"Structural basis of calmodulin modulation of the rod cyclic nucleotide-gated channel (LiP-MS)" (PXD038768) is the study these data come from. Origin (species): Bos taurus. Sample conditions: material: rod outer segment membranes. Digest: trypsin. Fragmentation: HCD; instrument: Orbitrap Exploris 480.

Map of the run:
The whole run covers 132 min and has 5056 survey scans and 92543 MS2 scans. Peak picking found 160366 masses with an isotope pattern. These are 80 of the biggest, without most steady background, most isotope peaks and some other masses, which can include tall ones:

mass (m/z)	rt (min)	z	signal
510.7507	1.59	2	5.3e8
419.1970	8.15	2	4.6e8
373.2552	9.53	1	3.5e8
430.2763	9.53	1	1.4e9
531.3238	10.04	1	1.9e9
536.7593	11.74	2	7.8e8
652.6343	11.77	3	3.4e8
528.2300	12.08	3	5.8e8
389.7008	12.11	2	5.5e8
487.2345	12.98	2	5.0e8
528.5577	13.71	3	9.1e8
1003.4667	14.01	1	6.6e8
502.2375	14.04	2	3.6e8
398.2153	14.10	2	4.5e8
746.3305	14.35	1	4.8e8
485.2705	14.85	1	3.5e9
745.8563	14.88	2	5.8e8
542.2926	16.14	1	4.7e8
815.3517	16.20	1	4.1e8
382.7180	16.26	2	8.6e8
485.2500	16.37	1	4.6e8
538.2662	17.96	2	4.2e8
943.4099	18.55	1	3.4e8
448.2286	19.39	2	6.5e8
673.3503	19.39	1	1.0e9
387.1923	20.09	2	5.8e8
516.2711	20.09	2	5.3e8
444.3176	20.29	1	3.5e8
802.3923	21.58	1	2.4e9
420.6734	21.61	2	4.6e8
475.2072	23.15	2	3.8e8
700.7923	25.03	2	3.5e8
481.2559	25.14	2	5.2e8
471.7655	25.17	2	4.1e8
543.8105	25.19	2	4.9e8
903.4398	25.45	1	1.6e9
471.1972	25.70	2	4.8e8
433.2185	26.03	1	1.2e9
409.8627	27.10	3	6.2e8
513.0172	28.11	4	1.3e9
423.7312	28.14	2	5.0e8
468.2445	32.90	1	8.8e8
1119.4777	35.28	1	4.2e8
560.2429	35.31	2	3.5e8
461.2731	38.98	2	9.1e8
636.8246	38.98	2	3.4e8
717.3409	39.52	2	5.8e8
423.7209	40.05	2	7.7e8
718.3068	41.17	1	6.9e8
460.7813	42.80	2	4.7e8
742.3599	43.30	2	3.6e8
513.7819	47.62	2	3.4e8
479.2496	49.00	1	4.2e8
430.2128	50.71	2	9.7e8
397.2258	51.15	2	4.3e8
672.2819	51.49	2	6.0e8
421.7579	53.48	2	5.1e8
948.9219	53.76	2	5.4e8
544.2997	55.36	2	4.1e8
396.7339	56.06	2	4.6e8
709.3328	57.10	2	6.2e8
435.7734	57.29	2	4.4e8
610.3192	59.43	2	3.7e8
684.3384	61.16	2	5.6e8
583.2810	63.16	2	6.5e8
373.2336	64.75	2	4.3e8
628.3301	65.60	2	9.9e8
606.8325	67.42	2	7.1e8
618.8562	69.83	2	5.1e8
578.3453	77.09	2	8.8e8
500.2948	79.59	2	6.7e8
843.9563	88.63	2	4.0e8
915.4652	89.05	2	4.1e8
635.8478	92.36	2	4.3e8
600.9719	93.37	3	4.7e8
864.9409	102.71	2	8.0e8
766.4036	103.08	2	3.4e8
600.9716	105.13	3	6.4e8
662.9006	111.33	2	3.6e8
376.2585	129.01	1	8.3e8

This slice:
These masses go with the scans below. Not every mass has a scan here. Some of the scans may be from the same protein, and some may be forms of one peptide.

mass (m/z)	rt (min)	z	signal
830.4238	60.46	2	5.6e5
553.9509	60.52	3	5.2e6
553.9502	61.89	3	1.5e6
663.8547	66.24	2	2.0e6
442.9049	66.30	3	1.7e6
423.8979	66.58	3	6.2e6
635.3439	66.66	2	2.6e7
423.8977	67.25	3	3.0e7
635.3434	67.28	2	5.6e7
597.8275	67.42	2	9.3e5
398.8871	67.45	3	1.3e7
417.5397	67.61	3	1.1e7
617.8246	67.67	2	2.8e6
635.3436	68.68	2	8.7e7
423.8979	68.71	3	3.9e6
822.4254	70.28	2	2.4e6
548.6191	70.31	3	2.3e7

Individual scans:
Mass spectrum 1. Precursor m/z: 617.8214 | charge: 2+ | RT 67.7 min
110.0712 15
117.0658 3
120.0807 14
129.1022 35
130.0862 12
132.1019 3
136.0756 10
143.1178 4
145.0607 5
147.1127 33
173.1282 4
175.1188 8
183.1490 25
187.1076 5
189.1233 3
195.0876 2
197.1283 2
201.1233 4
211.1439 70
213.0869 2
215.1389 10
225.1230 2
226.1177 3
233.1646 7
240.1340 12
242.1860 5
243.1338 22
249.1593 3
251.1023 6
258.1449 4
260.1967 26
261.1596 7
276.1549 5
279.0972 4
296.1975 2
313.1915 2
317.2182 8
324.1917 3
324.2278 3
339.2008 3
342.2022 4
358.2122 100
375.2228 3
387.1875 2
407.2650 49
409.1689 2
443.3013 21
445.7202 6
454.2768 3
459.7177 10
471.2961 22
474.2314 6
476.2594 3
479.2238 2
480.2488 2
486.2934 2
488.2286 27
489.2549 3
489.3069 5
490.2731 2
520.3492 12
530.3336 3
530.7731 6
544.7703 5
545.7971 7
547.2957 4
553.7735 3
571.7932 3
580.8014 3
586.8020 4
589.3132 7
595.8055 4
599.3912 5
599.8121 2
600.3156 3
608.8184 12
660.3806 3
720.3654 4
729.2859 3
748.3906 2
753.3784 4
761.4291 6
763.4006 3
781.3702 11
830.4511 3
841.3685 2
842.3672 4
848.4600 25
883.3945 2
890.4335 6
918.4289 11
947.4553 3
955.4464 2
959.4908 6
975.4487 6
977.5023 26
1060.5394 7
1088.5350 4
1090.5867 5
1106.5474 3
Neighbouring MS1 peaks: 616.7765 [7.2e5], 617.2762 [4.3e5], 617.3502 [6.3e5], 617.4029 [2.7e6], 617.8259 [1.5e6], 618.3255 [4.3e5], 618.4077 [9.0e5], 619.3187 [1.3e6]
Ions assigned: nothing assigned
Best match: no reliable match

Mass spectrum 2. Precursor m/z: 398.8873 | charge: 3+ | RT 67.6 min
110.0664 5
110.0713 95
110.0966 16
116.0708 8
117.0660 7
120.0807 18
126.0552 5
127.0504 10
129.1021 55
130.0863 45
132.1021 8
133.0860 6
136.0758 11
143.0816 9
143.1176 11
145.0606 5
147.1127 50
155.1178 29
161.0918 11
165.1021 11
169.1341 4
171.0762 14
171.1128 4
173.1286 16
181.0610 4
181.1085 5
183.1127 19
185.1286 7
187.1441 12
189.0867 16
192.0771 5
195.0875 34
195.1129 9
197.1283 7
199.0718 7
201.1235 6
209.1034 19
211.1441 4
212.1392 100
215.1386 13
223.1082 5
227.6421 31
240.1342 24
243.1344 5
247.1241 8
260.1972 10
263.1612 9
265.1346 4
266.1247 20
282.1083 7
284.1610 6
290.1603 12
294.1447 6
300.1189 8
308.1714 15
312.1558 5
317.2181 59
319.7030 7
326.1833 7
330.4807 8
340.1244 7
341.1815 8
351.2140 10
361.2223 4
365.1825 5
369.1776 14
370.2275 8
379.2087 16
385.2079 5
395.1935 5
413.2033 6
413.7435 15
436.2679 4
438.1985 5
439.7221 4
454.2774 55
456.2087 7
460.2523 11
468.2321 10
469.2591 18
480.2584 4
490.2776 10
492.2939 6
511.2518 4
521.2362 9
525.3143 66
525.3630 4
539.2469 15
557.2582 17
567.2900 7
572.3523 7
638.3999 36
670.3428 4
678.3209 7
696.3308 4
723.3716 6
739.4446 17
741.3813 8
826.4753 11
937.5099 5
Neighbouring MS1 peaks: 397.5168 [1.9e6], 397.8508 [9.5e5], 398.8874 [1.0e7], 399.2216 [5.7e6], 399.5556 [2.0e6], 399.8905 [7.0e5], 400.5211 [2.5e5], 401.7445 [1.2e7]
Ions assigned:
147.1127 → y1+
260.1972 → y2+
317.2181 → y3+
454.2774 → y4+
227.6421 → y4++
525.3143 → y5+
263.1612 → y5++
638.3999 → y6+
319.7030 → y6++
739.4446 → y7+
370.2275 → y7++
826.4753 → y8+
413.7435 → y8++
937.5099 → y9+
469.2591 → y9++
145.0606 → b2+
369.1776 → b4+
456.2087 → b5+
557.2582 → b6+
670.3428 → b7+
741.3813 → b8+
439.7221 → b9++
468.2321 → b10++
129.1021 → y1-H2O+
130.0863 → y1-NH3+
436.2679 → y4-H2O+
361.2223 → y7-H2O++
460.2523 → y9-H2O++
127.0504 → b2-H2O+
240.1342 → b3-H2O+
438.1985 → b5-H2O+
539.2469 → b6-H2O+
723.3716 → b8-H2O+
117.0660 → a2+
341.1815 → a4+
143.1176 → int GL-CO
161.0918 → int ST-CO
171.0762 → int E(-18.01)S-CO
171.1128 → int GL
173.1286 → int SL-CO
181.0610 → int E(-18.01)S-H2O
181.1085 → int AH-CO
183.1127 → int SL-H2O
185.1286 → int LA
187.1441 → int TL-CO
189.0867 → int ST
195.0875 → int HG
197.1283 → int TL-H2O
199.0718 → int E(-18.01)S
201.1235 → int SL
209.1034 → int AH
215.1386 → int TL
266.1247 → int AHG
282.1083 → int E(-18.01)ST-H2O
294.1447 → int SLE(-18.01)-H2O
300.1189 → int E(-18.01)ST
308.1714 → int HGL
312.1558 → int SLE(-18.01)
379.2087 → int LAHG
413.2033 → int LE(-18.01)ST
110.0713 → immonium H
Best match: GSLE(-18.01)STLAHGLK
Match confidence: 0.85
Other contenders: another sequence or form, probability 0.15

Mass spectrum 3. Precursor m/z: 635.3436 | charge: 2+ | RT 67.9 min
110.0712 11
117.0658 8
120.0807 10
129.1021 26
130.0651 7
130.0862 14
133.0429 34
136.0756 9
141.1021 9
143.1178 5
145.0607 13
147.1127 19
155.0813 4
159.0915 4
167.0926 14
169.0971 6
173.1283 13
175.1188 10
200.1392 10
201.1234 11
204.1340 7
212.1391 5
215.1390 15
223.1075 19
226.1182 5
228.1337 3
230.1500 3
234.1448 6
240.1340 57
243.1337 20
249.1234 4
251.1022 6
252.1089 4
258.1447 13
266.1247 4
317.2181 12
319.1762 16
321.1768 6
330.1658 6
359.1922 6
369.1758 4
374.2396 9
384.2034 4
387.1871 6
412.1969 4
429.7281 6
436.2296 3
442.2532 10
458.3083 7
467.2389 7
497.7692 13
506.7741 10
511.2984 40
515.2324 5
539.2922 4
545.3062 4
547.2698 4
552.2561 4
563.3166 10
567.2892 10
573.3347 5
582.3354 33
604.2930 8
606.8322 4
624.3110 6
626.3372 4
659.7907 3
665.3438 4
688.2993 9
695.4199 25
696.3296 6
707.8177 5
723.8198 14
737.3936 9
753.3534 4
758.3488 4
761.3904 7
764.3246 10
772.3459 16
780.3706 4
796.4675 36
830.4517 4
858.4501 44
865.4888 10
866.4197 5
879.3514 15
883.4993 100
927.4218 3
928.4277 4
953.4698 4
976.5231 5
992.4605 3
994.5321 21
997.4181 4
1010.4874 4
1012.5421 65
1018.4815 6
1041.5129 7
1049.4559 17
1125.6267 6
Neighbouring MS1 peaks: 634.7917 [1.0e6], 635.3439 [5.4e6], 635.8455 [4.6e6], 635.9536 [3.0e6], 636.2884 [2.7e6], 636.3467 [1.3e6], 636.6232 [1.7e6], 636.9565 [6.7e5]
Compared with scan 2, this peptide measures about 75.03 Da heavier. The peaks in common include that scan's b2+, y1+ and y3+. Shifted by that mass, divided by the ion's charge: scan 2's y9+ to 1012.5421, y9++ to 506.7741.
Ions assigned:
147.1127 → y1+
317.2181 → y3+
511.2984 → y4+
582.3354 → y5+
695.4199 → y6+
796.4675 → y7+
883.4993 → y8+
442.2532 → y8++
1012.5421 → y9+
506.7741 → y9++
1125.6267 → y10+
563.3166 → y10++
606.8322 → y11++
145.0607 → b2+
258.1447 → b3+
387.1871 → b4+
953.4698 → b9+
1010.4874 → b10+
129.1021 → y1-H2O+
130.0862 → y1-NH3+
865.4888 → y8-H2O+
994.5321 → y9-H2O+
497.7692 → y9-H2O++
240.1340 → b3-H2O+
369.1758 → b4-H2O+
117.0658 → a2+
230.1500 → a3+
359.1922 → a4+
626.3372 → parent-H2O++
173.1283 → int SL-CO
201.1234 → int SL
215.1390 → int TL
243.1337 → int LE
252.1089 → int H(+57.02)G
266.1247 → int AH(+57.02)
330.1658 → int SLE
436.2296 → int LAH(+57.02)G
110.0712 → immonium H
Best match: GSLESTLAH(+57.02)GLK
Match confidence: 0.70
Other contenders: another sequence or form, probability 0.30

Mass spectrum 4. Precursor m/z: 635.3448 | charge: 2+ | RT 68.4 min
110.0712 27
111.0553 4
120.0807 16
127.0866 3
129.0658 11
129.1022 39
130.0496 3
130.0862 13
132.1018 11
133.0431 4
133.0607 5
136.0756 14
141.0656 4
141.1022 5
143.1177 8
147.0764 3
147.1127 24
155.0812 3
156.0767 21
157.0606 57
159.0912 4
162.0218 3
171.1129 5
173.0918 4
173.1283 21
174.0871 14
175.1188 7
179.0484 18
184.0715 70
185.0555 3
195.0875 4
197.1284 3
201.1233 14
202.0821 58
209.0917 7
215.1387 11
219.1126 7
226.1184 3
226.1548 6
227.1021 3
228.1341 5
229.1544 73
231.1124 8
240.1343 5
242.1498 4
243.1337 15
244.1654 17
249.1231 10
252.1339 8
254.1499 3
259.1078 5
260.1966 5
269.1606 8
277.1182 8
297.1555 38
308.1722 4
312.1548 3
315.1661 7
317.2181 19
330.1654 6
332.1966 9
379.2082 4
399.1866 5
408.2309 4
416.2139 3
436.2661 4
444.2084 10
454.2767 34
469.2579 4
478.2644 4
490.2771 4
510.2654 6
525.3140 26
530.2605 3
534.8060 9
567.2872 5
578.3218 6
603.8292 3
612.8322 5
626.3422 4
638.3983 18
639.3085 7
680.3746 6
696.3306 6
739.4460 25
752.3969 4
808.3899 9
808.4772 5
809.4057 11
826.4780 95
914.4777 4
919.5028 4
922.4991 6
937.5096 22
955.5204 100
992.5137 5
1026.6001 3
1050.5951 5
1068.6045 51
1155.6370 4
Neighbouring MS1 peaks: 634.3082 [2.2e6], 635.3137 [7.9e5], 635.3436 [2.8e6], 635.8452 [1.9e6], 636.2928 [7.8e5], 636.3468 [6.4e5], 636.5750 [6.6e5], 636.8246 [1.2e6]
Relative to scan 2, the neutral mass is about 75.03 Da heavier. Recurring here: that scan's y1+, y2+, y3+, y4+, y5+, y6+, y7+ and y8+. Moved by the same mass: that scan's b4+ to 444.2084.
Ions assigned:
147.1127 → y1+
260.1966 → y2+
317.2181 → y3+
454.2767 → y4+
525.3140 → y5+
638.3983 → y6+
739.4460 → y7+
826.4780 → y8+
955.5204 → y9+
478.2644 → y9++
1068.6045 → y10+
534.8060 → y10++
1155.6370 → y11+
578.3218 → y11++
202.0821 → b2+
315.1661 → b3+
444.2084 → b4+
129.1022 → y1-H2O+
130.0862 → y1-NH3+
436.2661 → y4-H2O+
937.5096 → y9-H2O+
469.2579 → y9-H2O++
1050.5951 → y10-H2O+
184.0715 → b2-H2O+
297.1555 → b3-H2O+
174.0871 → a2+
416.2139 → a4+
626.3422 → parent-H2O++
143.1177 → int GL-CO
171.1129 → int GL
173.1283 → int SL-CO
195.0875 → int HG
197.1284 → int TL-H2O
201.1233 → int SL
215.1387 → int TL
243.1337 → int LE
308.1722 → int HGL
312.1548 → int SLE-H2O
330.1654 → int SLE
379.2082 → int LAHG
110.0712 → immonium H
Best match: (+57.02)-GSLESTLAHGLK
Match confidence: 0.85
Other contenders: another sequence or form, probability 0.15

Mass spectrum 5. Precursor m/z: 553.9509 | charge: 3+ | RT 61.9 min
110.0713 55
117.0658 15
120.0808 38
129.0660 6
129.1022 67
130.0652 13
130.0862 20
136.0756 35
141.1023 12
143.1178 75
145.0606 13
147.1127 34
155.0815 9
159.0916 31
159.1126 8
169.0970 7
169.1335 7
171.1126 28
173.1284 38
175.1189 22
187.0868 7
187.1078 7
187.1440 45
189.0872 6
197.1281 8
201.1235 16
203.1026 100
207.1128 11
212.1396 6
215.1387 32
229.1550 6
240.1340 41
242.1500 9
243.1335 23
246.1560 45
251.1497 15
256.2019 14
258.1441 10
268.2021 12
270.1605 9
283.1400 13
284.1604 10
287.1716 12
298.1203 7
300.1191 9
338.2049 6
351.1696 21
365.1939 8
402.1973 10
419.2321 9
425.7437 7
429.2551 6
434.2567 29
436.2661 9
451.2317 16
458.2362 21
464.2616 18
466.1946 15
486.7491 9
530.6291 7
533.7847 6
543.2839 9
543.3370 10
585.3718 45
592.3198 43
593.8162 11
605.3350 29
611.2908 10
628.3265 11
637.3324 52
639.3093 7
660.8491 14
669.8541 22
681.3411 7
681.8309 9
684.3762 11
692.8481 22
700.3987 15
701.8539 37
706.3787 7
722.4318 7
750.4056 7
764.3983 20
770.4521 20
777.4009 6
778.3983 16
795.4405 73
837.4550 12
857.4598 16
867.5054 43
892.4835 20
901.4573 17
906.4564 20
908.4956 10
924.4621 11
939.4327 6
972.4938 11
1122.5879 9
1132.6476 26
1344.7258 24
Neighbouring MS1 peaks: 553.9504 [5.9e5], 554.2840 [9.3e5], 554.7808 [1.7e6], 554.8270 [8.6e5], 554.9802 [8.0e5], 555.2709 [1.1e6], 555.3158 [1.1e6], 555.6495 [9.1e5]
Compared with scan 2, the neutral mass is about 465.19 Da heavier. The peaks in common include scan 2's b2+ and y1+. Moved by the same mass, divided by the ion's charge: scan 2's y9++ to 701.8539 (y13++ here).
Ions assigned:
147.1127 → y1+
351.1696 → y3+
466.1946 → y4+
764.3983 → y7+
901.4573 → y8+
451.2317 → y8++
972.4938 → y9+
486.7491 → y9++
593.8162 → y11++
637.3324 → y12++
701.8539 → y13++
145.0606 → b2+
258.1441 → b3+
533.7847 → b11++
129.1022 → y1-H2O+
130.0862 → y1-NH3+
287.1716 → y3-CH4SO+
402.1973 → y4-CH4SO+
700.3987 → y7-CH4SO+
837.4550 → y8-CH4SO+
419.2321 → y8-CH4SO++
908.4956 → y9-CH4SO+
605.3350 → y12-CH4SO++
628.3265 → y12-H2O++
669.8541 → y13-CH4SO++
692.8481 → y13-H2O++
240.1340 → b3-H2O+
117.0658 → a2+
436.2661 → int HGLK
110.0713 → immonium H
Best match: GSLESTLAHGLKN(+0.98)GM(+15.99)K
Match confidence: 0.99

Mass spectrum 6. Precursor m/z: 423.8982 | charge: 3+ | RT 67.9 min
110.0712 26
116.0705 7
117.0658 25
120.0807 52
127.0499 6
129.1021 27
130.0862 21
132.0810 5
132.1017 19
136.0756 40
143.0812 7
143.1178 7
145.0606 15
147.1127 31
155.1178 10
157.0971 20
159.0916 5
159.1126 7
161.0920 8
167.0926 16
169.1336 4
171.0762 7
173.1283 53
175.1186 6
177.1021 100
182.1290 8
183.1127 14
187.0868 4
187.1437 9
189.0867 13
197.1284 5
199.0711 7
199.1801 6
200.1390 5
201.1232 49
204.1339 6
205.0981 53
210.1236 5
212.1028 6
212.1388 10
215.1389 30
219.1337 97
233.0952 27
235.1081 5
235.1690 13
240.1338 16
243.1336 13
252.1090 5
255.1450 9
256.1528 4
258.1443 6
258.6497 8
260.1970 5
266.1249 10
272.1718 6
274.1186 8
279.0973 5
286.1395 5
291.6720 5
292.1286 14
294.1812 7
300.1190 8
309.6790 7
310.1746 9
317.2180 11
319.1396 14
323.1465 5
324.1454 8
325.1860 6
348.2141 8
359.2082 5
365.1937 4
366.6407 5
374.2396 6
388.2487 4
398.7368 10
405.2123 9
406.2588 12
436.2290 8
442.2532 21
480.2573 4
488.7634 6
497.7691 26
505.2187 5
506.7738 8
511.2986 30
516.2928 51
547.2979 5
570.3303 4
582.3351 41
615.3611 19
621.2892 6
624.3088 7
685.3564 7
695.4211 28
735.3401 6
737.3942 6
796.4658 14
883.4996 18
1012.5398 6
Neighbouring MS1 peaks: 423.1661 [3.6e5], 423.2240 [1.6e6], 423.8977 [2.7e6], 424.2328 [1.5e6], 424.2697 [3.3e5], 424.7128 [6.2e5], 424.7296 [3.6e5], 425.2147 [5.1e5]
The same neutral mass as scan 4, at another charge. A modification may sit on another residue here, which would move the fragments between the two sites. The peaks in common include scan 4's y1+, y2+ and y3+.
Ions assigned:
147.1127 → y1+
260.1970 → y2+
317.2180 → y3+
159.1126 → y3++
511.2986 → y4+
256.1528 → y4++
582.3351 → y5+
291.6720 → y5++
695.4211 → y6+
348.2141 → y6++
796.4658 → y7+
398.7368 → y7++
883.4996 → y8+
442.2532 → y8++
1012.5398 → y9+
506.7738 → y9++
145.0606 → b2+
258.1443 → b3+
129.1021 → y1-H2O+
130.0862 → y1-NH3+
497.7691 → y9-H2O++
127.0499 → b2-H2O+
240.1338 → b3-H2O+
117.0658 → a2+
323.1465 → int AH(+57.02)G
365.1937 → int H(+57.02)GL
436.2290 → int LAH(+57.02)G
480.2573 → int TLAH(+57.02)
110.0712 → immonium H
Best match: GSLESTLAH(+57.02)GLK
Match confidence: 0.70
Other contenders: another sequence or form, probability 0.30

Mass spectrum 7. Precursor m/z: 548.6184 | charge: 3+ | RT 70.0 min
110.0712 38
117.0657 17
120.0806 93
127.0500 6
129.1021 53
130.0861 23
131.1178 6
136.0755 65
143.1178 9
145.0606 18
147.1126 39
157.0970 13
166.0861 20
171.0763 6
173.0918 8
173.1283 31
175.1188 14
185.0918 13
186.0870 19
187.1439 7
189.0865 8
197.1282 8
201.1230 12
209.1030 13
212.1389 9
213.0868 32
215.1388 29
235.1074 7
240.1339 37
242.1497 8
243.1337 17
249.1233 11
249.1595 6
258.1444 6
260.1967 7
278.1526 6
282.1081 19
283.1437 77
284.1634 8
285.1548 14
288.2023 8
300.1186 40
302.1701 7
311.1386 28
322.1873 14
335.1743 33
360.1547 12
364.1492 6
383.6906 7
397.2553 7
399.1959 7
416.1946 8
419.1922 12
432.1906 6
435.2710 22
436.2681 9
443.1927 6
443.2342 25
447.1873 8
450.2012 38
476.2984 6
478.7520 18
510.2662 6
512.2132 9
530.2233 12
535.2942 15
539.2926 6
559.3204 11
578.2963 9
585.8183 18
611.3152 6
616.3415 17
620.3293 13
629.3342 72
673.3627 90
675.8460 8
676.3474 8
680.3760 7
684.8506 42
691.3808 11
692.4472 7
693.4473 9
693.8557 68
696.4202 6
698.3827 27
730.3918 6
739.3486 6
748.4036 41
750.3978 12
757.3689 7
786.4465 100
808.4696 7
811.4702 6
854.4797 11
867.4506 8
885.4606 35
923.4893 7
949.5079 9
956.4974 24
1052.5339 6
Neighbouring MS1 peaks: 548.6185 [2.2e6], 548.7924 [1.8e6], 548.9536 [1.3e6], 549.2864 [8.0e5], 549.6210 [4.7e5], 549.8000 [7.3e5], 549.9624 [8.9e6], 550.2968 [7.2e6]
Against scan 5, the neutral mass is about 16.00 Da lighter. Shared peaks include that scan's b2+, b3+ and y1+. Shifted by that mass, divided by the ion's charge: scan 5's y3+ to 335.1743, y4+ to 450.2012, y7+ to 748.4036, y8+ to 885.4606, y8++ to 443.2342.
Ions assigned:
147.1126 → y1+
278.1526 → y2+
335.1743 → y3+
450.2012 → y4+
578.2963 → y5+
691.3808 → y6+
748.4036 → y7+
885.4606 → y8+
443.2342 → y8++
956.4974 → y9+
478.7520 → y9++
535.2942 → y10++
585.8183 → y11++
629.3342 → y12++
693.8557 → y13++
750.3978 → y14++
145.0606 → b2+
258.1444 → b3+
129.1021 → y1-H2O+
130.0861 → y1-NH3+
432.1906 → y4-H2O+
620.3293 → y12-H2O++
684.8506 → y13-H2O++
127.0500 → b2-H2O+
240.1339 → b3-H2O+
117.0657 → a2+
302.1701 → int STL
322.1873 → int LAH
436.2681 → int HGLK
110.0712 → immonium H
Best match: GSLESTLAHGLKN(+0.98)GMK
Match confidence: 0.99

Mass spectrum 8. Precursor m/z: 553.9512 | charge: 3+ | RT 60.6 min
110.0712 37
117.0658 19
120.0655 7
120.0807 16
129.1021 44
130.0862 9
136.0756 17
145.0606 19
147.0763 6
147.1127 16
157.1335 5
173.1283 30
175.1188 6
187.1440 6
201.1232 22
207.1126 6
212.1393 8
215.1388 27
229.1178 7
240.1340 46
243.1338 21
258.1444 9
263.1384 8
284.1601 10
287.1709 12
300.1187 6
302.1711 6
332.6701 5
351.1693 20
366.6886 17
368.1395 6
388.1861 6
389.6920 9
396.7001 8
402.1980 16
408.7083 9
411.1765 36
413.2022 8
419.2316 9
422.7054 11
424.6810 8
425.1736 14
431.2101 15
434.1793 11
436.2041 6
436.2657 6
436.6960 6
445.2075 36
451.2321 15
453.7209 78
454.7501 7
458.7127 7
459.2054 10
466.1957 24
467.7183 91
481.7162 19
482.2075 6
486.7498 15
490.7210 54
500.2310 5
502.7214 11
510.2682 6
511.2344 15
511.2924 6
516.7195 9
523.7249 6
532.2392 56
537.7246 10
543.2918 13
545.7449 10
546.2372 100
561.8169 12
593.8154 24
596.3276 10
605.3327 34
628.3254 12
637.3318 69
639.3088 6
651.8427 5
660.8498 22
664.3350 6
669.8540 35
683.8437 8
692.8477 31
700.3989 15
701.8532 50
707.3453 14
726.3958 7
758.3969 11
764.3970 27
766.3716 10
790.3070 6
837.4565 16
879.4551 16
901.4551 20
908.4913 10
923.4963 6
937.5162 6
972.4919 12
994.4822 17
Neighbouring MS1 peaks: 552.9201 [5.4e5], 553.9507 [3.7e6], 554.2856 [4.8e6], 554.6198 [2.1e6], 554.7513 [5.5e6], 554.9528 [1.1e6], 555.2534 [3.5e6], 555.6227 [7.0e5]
The same precursor as scan 5. Shared peaks include scan 5's y7+, y8+, y8++, y9+, y9++, y11++, y12++ and y13++.
Ions assigned:
147.1127 → y1+
351.1693 → y3+
466.1957 → y4+
764.3970 → y7+
901.4551 → y8+
451.2321 → y8++
972.4919 → y9+
486.7498 → y9++
543.2918 → y10++
593.8154 → y11++
637.3318 → y12++
701.8532 → y13++
758.3969 → y14++
145.0606 → b2+
258.1444 → b3+
129.1021 → y1-H2O+
130.0862 → y1-NH3+
287.1709 → y3-CH4SO+
402.1980 → y4-CH4SO+
700.3989 → y7-CH4SO+
837.4565 → y8-CH4SO+
419.2316 → y8-CH4SO++
908.4913 → y9-CH4SO+
454.7501 → y9-CH4SO++
511.2924 → y10-CH4SO++
561.8169 → y11-CH4SO++
605.3327 → y12-CH4SO++
628.3254 → y12-H2O++
669.8540 → y13-CH4SO++
692.8477 → y13-H2O++
726.3958 → y14-CH4SO++
240.1340 → b3-H2O+
117.0658 → a2+
284.1601 → int STL-H2O
302.1711 → int STL
431.2101 → int LEST
436.2657 → int HGLK
110.0712 → immonium H
Best match: GSLESTLAHGLKN(+0.98)GM(+15.99)K
Match confidence: 0.99

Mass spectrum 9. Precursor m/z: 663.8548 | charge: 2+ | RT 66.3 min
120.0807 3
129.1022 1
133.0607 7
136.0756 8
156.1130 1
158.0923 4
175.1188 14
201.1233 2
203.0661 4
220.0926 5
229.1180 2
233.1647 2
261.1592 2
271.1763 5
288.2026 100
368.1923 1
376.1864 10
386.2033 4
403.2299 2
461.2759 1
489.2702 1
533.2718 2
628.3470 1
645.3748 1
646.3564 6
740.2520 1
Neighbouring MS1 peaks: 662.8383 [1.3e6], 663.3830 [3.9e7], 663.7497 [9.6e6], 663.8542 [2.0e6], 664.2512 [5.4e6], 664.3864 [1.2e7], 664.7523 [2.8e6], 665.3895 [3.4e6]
Ions assigned:
133.0607 → y1+
261.1592 → y2+
Best match: GSLESTLAHGLKN
Match confidence: 0.45
Other contenders: another sequence or form, probability 0.55

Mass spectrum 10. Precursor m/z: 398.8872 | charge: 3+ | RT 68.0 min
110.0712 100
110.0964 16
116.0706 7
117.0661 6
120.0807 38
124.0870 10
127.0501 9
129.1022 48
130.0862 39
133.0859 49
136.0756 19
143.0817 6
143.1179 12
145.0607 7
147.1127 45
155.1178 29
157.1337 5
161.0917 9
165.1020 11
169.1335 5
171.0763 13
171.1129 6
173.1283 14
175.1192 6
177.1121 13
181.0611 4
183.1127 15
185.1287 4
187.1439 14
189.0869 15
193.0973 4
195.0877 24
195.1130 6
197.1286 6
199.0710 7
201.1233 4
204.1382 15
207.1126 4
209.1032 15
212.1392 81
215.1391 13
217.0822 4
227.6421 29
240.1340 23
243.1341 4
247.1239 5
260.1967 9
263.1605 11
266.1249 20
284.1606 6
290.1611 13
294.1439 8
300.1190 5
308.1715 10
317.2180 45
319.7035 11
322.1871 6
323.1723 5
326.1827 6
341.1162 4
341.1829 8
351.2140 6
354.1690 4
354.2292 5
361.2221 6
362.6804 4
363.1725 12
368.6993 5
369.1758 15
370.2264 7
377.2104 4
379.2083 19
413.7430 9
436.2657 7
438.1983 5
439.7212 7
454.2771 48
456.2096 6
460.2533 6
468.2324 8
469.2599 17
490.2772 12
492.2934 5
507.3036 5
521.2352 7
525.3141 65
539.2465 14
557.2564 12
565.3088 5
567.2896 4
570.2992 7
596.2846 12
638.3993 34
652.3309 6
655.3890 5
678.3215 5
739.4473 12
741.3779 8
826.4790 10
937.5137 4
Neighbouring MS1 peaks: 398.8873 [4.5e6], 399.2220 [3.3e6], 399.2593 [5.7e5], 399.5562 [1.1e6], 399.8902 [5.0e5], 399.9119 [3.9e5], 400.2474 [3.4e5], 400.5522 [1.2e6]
The same precursor as scan 2 and at about the same time. The peaks in common include that scan's y6+, y6++, y7+, y7++, y8+, y8++, y9+ and y9++.
Ions assigned:
147.1127 → y1+
260.1967 → y2+
317.2180 → y3+
454.2771 → y4+
227.6421 → y4++
525.3141 → y5+
263.1605 → y5++
638.3993 → y6+
319.7035 → y6++
739.4473 → y7+
370.2264 → y7++
826.4790 → y8+
413.7430 → y8++
937.5137 → y9+
469.2599 → y9++
145.0607 → b2+
369.1758 → b4+
456.2096 → b5+
557.2564 → b6+
741.3779 → b8+
439.7212 → b9++
468.2324 → b10++
129.1022 → y1-H2O+
130.0862 → y1-NH3+
436.2657 → y4-H2O+
361.2221 → y7-H2O++
460.2533 → y9-H2O++
127.0501 → b2-H2O+
240.1340 → b3-H2O+
438.1983 → b5-H2O+
539.2465 → b6-H2O+
652.3309 → b7-H2O+
117.0661 → a2+
341.1829 → a4+
143.1179 → int GL-CO
157.1337 → int LA-CO
161.0917 → int ST-CO
171.0763 → int E(-18.01)S-CO
171.1129 → int GL
173.1283 → int SL-CO
181.0611 → int E(-18.01)S-H2O
183.1127 → int SL-H2O
185.1287 → int LA
187.1439 → int TL-CO
189.0869 → int ST
195.0877 → int HG
197.1286 → int TL-H2O
199.0710 → int E(-18.01)S
201.1233 → int SL
209.1032 → int AH
215.1391 → int TL
266.1249 → int AHG
300.1190 → int E(-18.01)ST
308.1715 → int HGL
322.1871 → int LAH
379.2083 → int LAHG
110.0712 → immonium H
Best match: GSLE(-18.01)STLAHGLK
Match confidence: 0.85
Other contenders: another sequence or form, probability 0.15

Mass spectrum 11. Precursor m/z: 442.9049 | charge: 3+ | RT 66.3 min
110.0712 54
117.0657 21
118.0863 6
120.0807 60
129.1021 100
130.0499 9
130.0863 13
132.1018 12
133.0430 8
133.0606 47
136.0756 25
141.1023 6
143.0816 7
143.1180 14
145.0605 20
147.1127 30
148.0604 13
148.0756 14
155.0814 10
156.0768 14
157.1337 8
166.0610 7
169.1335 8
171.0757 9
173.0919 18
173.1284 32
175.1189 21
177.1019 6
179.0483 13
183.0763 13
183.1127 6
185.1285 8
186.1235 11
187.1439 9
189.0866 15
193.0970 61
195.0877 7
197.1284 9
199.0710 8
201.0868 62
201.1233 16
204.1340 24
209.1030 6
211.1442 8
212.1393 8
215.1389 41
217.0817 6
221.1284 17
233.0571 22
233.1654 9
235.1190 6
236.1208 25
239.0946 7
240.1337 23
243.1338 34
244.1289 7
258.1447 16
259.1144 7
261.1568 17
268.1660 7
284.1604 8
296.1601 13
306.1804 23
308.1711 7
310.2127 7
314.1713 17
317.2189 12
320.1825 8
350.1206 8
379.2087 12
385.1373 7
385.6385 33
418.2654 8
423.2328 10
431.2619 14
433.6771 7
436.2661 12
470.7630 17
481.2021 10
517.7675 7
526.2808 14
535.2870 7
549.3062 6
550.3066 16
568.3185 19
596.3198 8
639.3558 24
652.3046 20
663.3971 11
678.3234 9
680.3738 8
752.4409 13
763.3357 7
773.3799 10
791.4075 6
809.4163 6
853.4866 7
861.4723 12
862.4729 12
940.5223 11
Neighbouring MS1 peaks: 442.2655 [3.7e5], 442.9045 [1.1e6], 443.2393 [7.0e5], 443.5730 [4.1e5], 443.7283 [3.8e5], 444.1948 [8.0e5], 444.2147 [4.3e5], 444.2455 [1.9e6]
Against scan 7, the neutral mass is about 317.14 Da lighter. Shared peaks include scan 7's b2+ and b3+. Shifted by that mass: scan 7's y4+ to 133.0606 (y1+ here), y5+ to 261.1568 (y2+ here), y7+ to 431.2619 (y4+ here), y8+ to 568.3185 (y5+ here), y9+ to 639.3558 (y6+ here).
Ions assigned:
133.0606 → y1+
261.1568 → y2+
431.2619 → y4+
568.3185 → y5+
639.3558 → y6+
320.1825 → y6++
752.4409 → y7+
853.4866 → y8+
940.5223 → y9+
470.7630 → y9++
535.2870 → y10++
145.0605 → b2+
258.1447 → b3+
244.1289 → y2-NH3+
526.2808 → y10-H2O++
240.1337 → b3-H2O+
117.0657 → a2+
308.1711 → int HGL
379.2087 → int LAHG
423.2328 → int TLAH
436.2661 → int HGLK
110.0712 → immonium H
Best match: GSLESTLAHGLKN
Match confidence: 0.99

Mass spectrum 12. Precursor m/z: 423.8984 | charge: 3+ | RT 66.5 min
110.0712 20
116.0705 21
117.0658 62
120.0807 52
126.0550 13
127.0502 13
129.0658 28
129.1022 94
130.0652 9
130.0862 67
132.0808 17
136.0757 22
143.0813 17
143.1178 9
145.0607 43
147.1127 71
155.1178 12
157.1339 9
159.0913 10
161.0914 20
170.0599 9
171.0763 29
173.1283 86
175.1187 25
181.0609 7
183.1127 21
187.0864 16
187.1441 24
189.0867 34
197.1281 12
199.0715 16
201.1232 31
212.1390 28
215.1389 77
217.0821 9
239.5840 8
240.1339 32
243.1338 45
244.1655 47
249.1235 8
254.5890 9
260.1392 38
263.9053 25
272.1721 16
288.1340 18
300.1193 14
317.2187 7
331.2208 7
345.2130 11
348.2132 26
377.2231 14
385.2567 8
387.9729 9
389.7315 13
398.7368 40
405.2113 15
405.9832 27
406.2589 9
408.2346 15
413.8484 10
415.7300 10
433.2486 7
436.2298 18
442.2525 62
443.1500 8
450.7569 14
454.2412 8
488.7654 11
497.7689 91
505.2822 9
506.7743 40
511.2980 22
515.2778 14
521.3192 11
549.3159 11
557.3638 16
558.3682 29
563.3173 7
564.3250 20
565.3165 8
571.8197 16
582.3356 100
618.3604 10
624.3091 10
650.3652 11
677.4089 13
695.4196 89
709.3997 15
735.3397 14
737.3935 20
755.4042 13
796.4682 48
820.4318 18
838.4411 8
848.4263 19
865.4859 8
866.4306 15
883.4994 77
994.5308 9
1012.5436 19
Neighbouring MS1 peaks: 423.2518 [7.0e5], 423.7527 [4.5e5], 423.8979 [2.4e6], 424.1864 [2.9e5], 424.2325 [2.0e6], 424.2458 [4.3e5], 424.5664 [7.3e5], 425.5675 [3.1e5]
Against scan 11, this peptide measures about 57.02 Da lighter. Shared peaks include scan 11's b2+. Shifted by that mass: scan 11's y5+ to 511.2980 (y4+ here), y6+ to 582.3356 (y5+ here), y7+ to 695.4196 (y6+ here), y8+ to 796.4682 (y7+ here), y9+ to 883.4994 (y8+ here).
Ions assigned:
147.1127 → y1+
317.2187 → y3+
511.2980 → y4+
582.3356 → y5+
695.4196 → y6+
348.2132 → y6++
796.4682 → y7+
398.7368 → y7++
883.4994 → y8+
442.2525 → y8++
1012.5436 → y9+
506.7743 → y9++
563.3173 → y10++
145.0607 → b2+
129.1022 → y1-H2O+
130.0862 → y1-NH3+
389.7315 → y7-H2O++
865.4859 → y8-H2O+
433.2486 → y8-H2O++
994.5308 → y9-H2O+
497.7689 → y9-H2O++
127.0502 → b2-H2O+
240.1339 → b3-H2O+
117.0658 → a2+
161.0914 → int ST-CO
171.0763 → int ST-H2O
173.1283 → int SL-CO
183.1127 → int SL-H2O
187.1441 → int TL-CO
189.0867 → int ST
197.1281 → int TL-H2O
199.0715 → int ES-H2O
201.1232 → int SL
215.1389 → int TL
217.0821 → int ES
243.1338 → int LE
436.2298 → int LAH(+57.02)G
110.0712 → immonium H
Best match: GSLESTLAH(+57.02)GLK
Match confidence: 0.75
Other contenders: another sequence or form, probability 0.25

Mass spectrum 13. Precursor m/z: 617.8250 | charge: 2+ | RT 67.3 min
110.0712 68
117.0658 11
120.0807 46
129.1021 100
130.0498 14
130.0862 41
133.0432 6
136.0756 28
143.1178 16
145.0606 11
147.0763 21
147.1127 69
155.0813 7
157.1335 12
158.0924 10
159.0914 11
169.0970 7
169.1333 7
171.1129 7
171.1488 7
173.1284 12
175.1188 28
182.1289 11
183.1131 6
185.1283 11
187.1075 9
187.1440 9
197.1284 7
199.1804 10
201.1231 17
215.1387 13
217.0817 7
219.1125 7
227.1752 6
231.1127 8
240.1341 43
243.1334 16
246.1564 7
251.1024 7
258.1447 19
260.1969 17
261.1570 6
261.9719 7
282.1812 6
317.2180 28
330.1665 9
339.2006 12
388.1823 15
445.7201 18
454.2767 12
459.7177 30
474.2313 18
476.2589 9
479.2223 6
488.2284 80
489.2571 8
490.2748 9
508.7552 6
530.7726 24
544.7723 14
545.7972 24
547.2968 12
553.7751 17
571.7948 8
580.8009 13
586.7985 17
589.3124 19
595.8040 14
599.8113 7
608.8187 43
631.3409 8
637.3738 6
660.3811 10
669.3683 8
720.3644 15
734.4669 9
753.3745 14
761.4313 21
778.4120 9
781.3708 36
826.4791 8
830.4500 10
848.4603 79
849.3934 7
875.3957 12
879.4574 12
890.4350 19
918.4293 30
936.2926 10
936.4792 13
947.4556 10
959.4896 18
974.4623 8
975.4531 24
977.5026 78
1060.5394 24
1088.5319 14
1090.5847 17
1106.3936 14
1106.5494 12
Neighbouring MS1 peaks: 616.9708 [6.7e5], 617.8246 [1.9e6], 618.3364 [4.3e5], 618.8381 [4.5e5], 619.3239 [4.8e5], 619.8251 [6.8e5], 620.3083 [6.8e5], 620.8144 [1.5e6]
Ions assigned: nothing assigned
Best match: no confident match

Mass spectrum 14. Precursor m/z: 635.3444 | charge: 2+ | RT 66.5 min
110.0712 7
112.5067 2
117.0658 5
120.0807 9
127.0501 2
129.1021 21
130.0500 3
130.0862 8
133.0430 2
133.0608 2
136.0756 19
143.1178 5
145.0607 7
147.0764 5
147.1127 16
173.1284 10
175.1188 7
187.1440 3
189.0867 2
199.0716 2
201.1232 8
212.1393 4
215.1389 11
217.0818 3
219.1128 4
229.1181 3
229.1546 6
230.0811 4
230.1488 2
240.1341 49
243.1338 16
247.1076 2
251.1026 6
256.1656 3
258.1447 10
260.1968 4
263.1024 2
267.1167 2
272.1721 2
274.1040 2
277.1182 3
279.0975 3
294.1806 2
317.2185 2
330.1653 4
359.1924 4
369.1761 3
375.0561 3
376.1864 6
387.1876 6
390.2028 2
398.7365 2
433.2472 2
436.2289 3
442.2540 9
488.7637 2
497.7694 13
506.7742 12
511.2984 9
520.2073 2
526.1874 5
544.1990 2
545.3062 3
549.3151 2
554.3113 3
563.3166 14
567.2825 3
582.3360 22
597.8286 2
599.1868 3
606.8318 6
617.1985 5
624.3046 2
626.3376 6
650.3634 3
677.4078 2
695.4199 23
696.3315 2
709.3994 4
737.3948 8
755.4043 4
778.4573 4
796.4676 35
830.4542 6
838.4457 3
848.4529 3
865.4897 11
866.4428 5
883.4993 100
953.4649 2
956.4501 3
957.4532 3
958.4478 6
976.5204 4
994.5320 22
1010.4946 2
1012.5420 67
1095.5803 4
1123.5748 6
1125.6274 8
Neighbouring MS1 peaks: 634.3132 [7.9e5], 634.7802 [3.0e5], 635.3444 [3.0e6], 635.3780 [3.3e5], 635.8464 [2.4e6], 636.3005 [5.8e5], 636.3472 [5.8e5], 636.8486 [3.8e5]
The same precursor as scan 4, but 2 min earlier. A modification may sit on another residue here, which would move the fragments between the two sites. The peaks in common include that scan's y1+, y2+ and y3+.
Ions assigned:
147.1127 → y1+
260.1968 → y2+
317.2185 → y3+
511.2984 → y4+
582.3360 → y5+
695.4199 → y6+
796.4676 → y7+
398.7365 → y7++
883.4993 → y8+
442.2540 → y8++
1012.5420 → y9+
506.7742 → y9++
1125.6274 → y10+
563.3166 → y10++
606.8318 → y11++
145.0607 → b2+
258.1447 → b3+
387.1876 → b4+
953.4649 → b9+
1010.4946 → b10+
1123.5748 → b11+
129.1021 → y1-H2O+
130.0862 → y1-NH3+
778.4573 → y7-H2O+
865.4897 → y8-H2O+
433.2472 → y8-H2O++
994.5320 → y9-H2O+
497.7694 → y9-H2O++
554.3113 → y10-H2O++
597.8286 → y11-H2O++
127.0501 → b2-H2O+
240.1341 → b3-H2O+
369.1761 → b4-H2O+
117.0658 → a2+
230.1488 → a3+
359.1924 → a4+
1095.5803 → a11+
626.3376 → parent-H2O++
173.1284 → int SL-CO
187.1440 → int TL-CO
189.0867 → int ST
199.0716 → int ES-H2O
201.1232 → int SL
215.1389 → int TL
217.0818 → int ES
243.1338 → int LE
330.1653 → int SLE
436.2289 → int LAH(+57.02)G
110.0712 → immonium H
Best match: GSLESTLAH(+57.02)GLK
Match confidence: 0.90

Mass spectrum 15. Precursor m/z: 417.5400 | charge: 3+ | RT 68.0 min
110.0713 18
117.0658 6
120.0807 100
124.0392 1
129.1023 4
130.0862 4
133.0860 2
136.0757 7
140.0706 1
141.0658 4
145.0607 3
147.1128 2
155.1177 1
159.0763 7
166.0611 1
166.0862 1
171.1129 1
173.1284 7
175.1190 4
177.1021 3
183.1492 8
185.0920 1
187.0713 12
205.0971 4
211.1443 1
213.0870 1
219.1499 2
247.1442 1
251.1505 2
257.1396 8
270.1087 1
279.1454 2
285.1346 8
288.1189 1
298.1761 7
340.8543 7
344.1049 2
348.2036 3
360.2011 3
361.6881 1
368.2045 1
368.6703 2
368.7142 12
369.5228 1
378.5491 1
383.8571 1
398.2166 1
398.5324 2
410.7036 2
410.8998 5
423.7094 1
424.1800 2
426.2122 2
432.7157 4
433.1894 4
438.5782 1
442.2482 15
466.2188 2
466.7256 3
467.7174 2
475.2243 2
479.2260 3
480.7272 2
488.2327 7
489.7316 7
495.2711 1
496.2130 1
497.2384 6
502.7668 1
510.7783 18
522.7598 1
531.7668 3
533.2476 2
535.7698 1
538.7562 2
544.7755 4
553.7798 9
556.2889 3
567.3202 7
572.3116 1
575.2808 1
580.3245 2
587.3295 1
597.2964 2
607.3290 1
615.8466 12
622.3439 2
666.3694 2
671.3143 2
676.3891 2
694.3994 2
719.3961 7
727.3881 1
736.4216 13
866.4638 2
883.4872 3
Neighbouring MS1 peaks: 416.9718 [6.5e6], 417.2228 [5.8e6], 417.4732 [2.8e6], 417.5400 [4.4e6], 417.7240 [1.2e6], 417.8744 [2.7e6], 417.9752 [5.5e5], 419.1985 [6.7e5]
Ions assigned:
147.1128 → y1+
497.2384 → y9++
553.7798 → y10++
369.5228 → y10+++
597.2964 → y11++
398.5324 → y11+++
145.0607 → b2+
496.2130 → b10++
129.1023 → y1-H2O+
130.0862 → y1-NH3+
488.2327 → y9-H2O++
544.7755 → y10-H2O++
117.0658 → a2+
110.0713 → immonium H
Best match: GSLESTLAHGLK, carrying a calcium ion in place of two protons (+37.947 Da) at an undetermined site
Match confidence: 0.30
Other contenders: another sequence or form, probability 0.70

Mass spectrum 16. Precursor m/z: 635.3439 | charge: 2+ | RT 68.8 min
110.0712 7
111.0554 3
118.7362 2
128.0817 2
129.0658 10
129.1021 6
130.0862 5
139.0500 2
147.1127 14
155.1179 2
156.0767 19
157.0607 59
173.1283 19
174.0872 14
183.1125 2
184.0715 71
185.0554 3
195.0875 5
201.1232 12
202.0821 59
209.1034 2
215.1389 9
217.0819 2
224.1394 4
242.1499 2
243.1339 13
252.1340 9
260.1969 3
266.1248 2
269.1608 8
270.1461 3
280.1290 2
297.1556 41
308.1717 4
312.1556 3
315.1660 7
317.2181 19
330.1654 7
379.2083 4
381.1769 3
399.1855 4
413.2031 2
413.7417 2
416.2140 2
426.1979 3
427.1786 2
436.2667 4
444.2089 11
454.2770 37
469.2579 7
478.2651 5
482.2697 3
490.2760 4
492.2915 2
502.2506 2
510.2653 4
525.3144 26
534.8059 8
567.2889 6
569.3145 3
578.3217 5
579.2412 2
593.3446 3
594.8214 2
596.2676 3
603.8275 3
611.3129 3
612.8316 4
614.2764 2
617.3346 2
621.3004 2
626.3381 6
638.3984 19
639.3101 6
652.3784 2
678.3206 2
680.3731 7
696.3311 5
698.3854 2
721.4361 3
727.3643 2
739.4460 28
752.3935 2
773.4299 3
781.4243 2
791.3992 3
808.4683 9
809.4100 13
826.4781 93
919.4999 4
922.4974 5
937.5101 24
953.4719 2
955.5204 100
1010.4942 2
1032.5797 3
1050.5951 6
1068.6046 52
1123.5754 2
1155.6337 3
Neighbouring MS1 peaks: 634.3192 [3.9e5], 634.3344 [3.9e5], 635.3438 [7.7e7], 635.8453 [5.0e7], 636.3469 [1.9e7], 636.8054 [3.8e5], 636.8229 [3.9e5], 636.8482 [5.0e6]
The same precursor as scan 14, but 2 min later. A modification may sit on another residue here, which would move the fragments between the two sites. The peaks in common include that scan's b9+, b10+, b11+, y1+, y2+ and y3+.
Ions assigned:
147.1127 → y1+
260.1969 → y2+
317.2181 → y3+
454.2770 → y4+
525.3144 → y5+
638.3984 → y6+
739.4460 → y7+
826.4781 → y8+
413.7417 → y8++
955.5204 → y9+
478.2651 → y9++
1068.6046 → y10+
534.8059 → y10++
1155.6337 → y11+
578.3217 → y11++
202.0821 → b2+
315.1660 → b3+
444.2089 → b4+
953.4719 → b9+
1010.4942 → b10+
1123.5754 → b11+
129.1021 → y1-H2O+
130.0862 → y1-NH3+
436.2667 → y4-H2O+
721.4361 → y7-H2O+
808.4683 → y8-H2O+
937.5101 → y9-H2O+
469.2579 → y9-H2O++
1050.5951 → y10-H2O+
569.3145 → y11-H2O++
184.0715 → b2-H2O+
297.1556 → b3-H2O+
426.1979 → b4-H2O+
614.2764 → b6-H2O+
727.3643 → b7-H2O+
174.0872 → a2+
416.2140 → a4+
626.3381 → parent-H2O++
173.1283 → int SL-CO
183.1125 → int SL-H2O
195.0875 → int HG
201.1232 → int SL
209.1034 → int AH
215.1389 → int TL
217.0819 → int ES
243.1339 → int LE
266.1248 → int AHG
308.1717 → int HGL
312.1556 → int SLE-H2O
330.1654 → int SLE
379.2083 → int LAHG
110.0712 → immonium H
Best match: (+57.02)-GSLESTLAHGLK
Match confidence: 0.75
Other contenders: another sequence or form, probability 0.25

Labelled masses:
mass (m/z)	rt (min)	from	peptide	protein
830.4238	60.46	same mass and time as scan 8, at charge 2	GSLESTLAHGLKN(+0.98)GM(+15.99)K	PRPH2
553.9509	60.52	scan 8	GSLESTLAHGLKN(+0.98)GM(+15.99)K	PRPH2
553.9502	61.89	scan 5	GSLESTLAHGLKN(+0.98)GM(+15.99)K	PRPH2
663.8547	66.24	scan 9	GSLESTLAHGLKN (only a guess)	PRPH2, if the peptide is right
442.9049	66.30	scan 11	GSLESTLAHGLKN	PRPH2
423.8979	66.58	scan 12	GSLESTLAH(+57.02)GLK (uncertain)	PRPH2, if the peptide is right
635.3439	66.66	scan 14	GSLESTLAH(+57.02)GLK	PRPH2
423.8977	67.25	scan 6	GSLESTLAH(+57.02)GLK (uncertain)	PRPH2, if the peptide is right
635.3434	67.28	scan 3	GSLESTLAH(+57.02)GLK (uncertain)	PRPH2, if the peptide is right
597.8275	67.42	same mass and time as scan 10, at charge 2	GSLE(-18.01)STLAHGLK	PRPH2
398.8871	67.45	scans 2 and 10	GSLE(-18.01)STLAHGLK	PRPH2
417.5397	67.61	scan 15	GSLESTLAHGLK with a calcium ion in place of two protons (+37.947 Da); the site is not settled (only a guess)	PRPH2, if the peptide is right
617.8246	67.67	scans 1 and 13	no label	-
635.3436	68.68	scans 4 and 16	(+57.02)-GSLESTLAHGLK	PRPH2
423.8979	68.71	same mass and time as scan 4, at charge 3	(+57.02)-GSLESTLAHGLK	PRPH2
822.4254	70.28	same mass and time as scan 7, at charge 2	GSLESTLAHGLKN(+0.98)GMK	PRPH2
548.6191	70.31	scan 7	GSLESTLAHGLKN(+0.98)GMK	PRPH2

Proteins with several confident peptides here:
- Scans 2, 4, 5, 7, 8, 10, 11 and 14: 3 peptides of Peripherin-2 (PRPH2, P17810). These scans cover residues 124-139 of its 346 residues. Scans 3, 6, 9, 12, 15 and 16 may belong here too.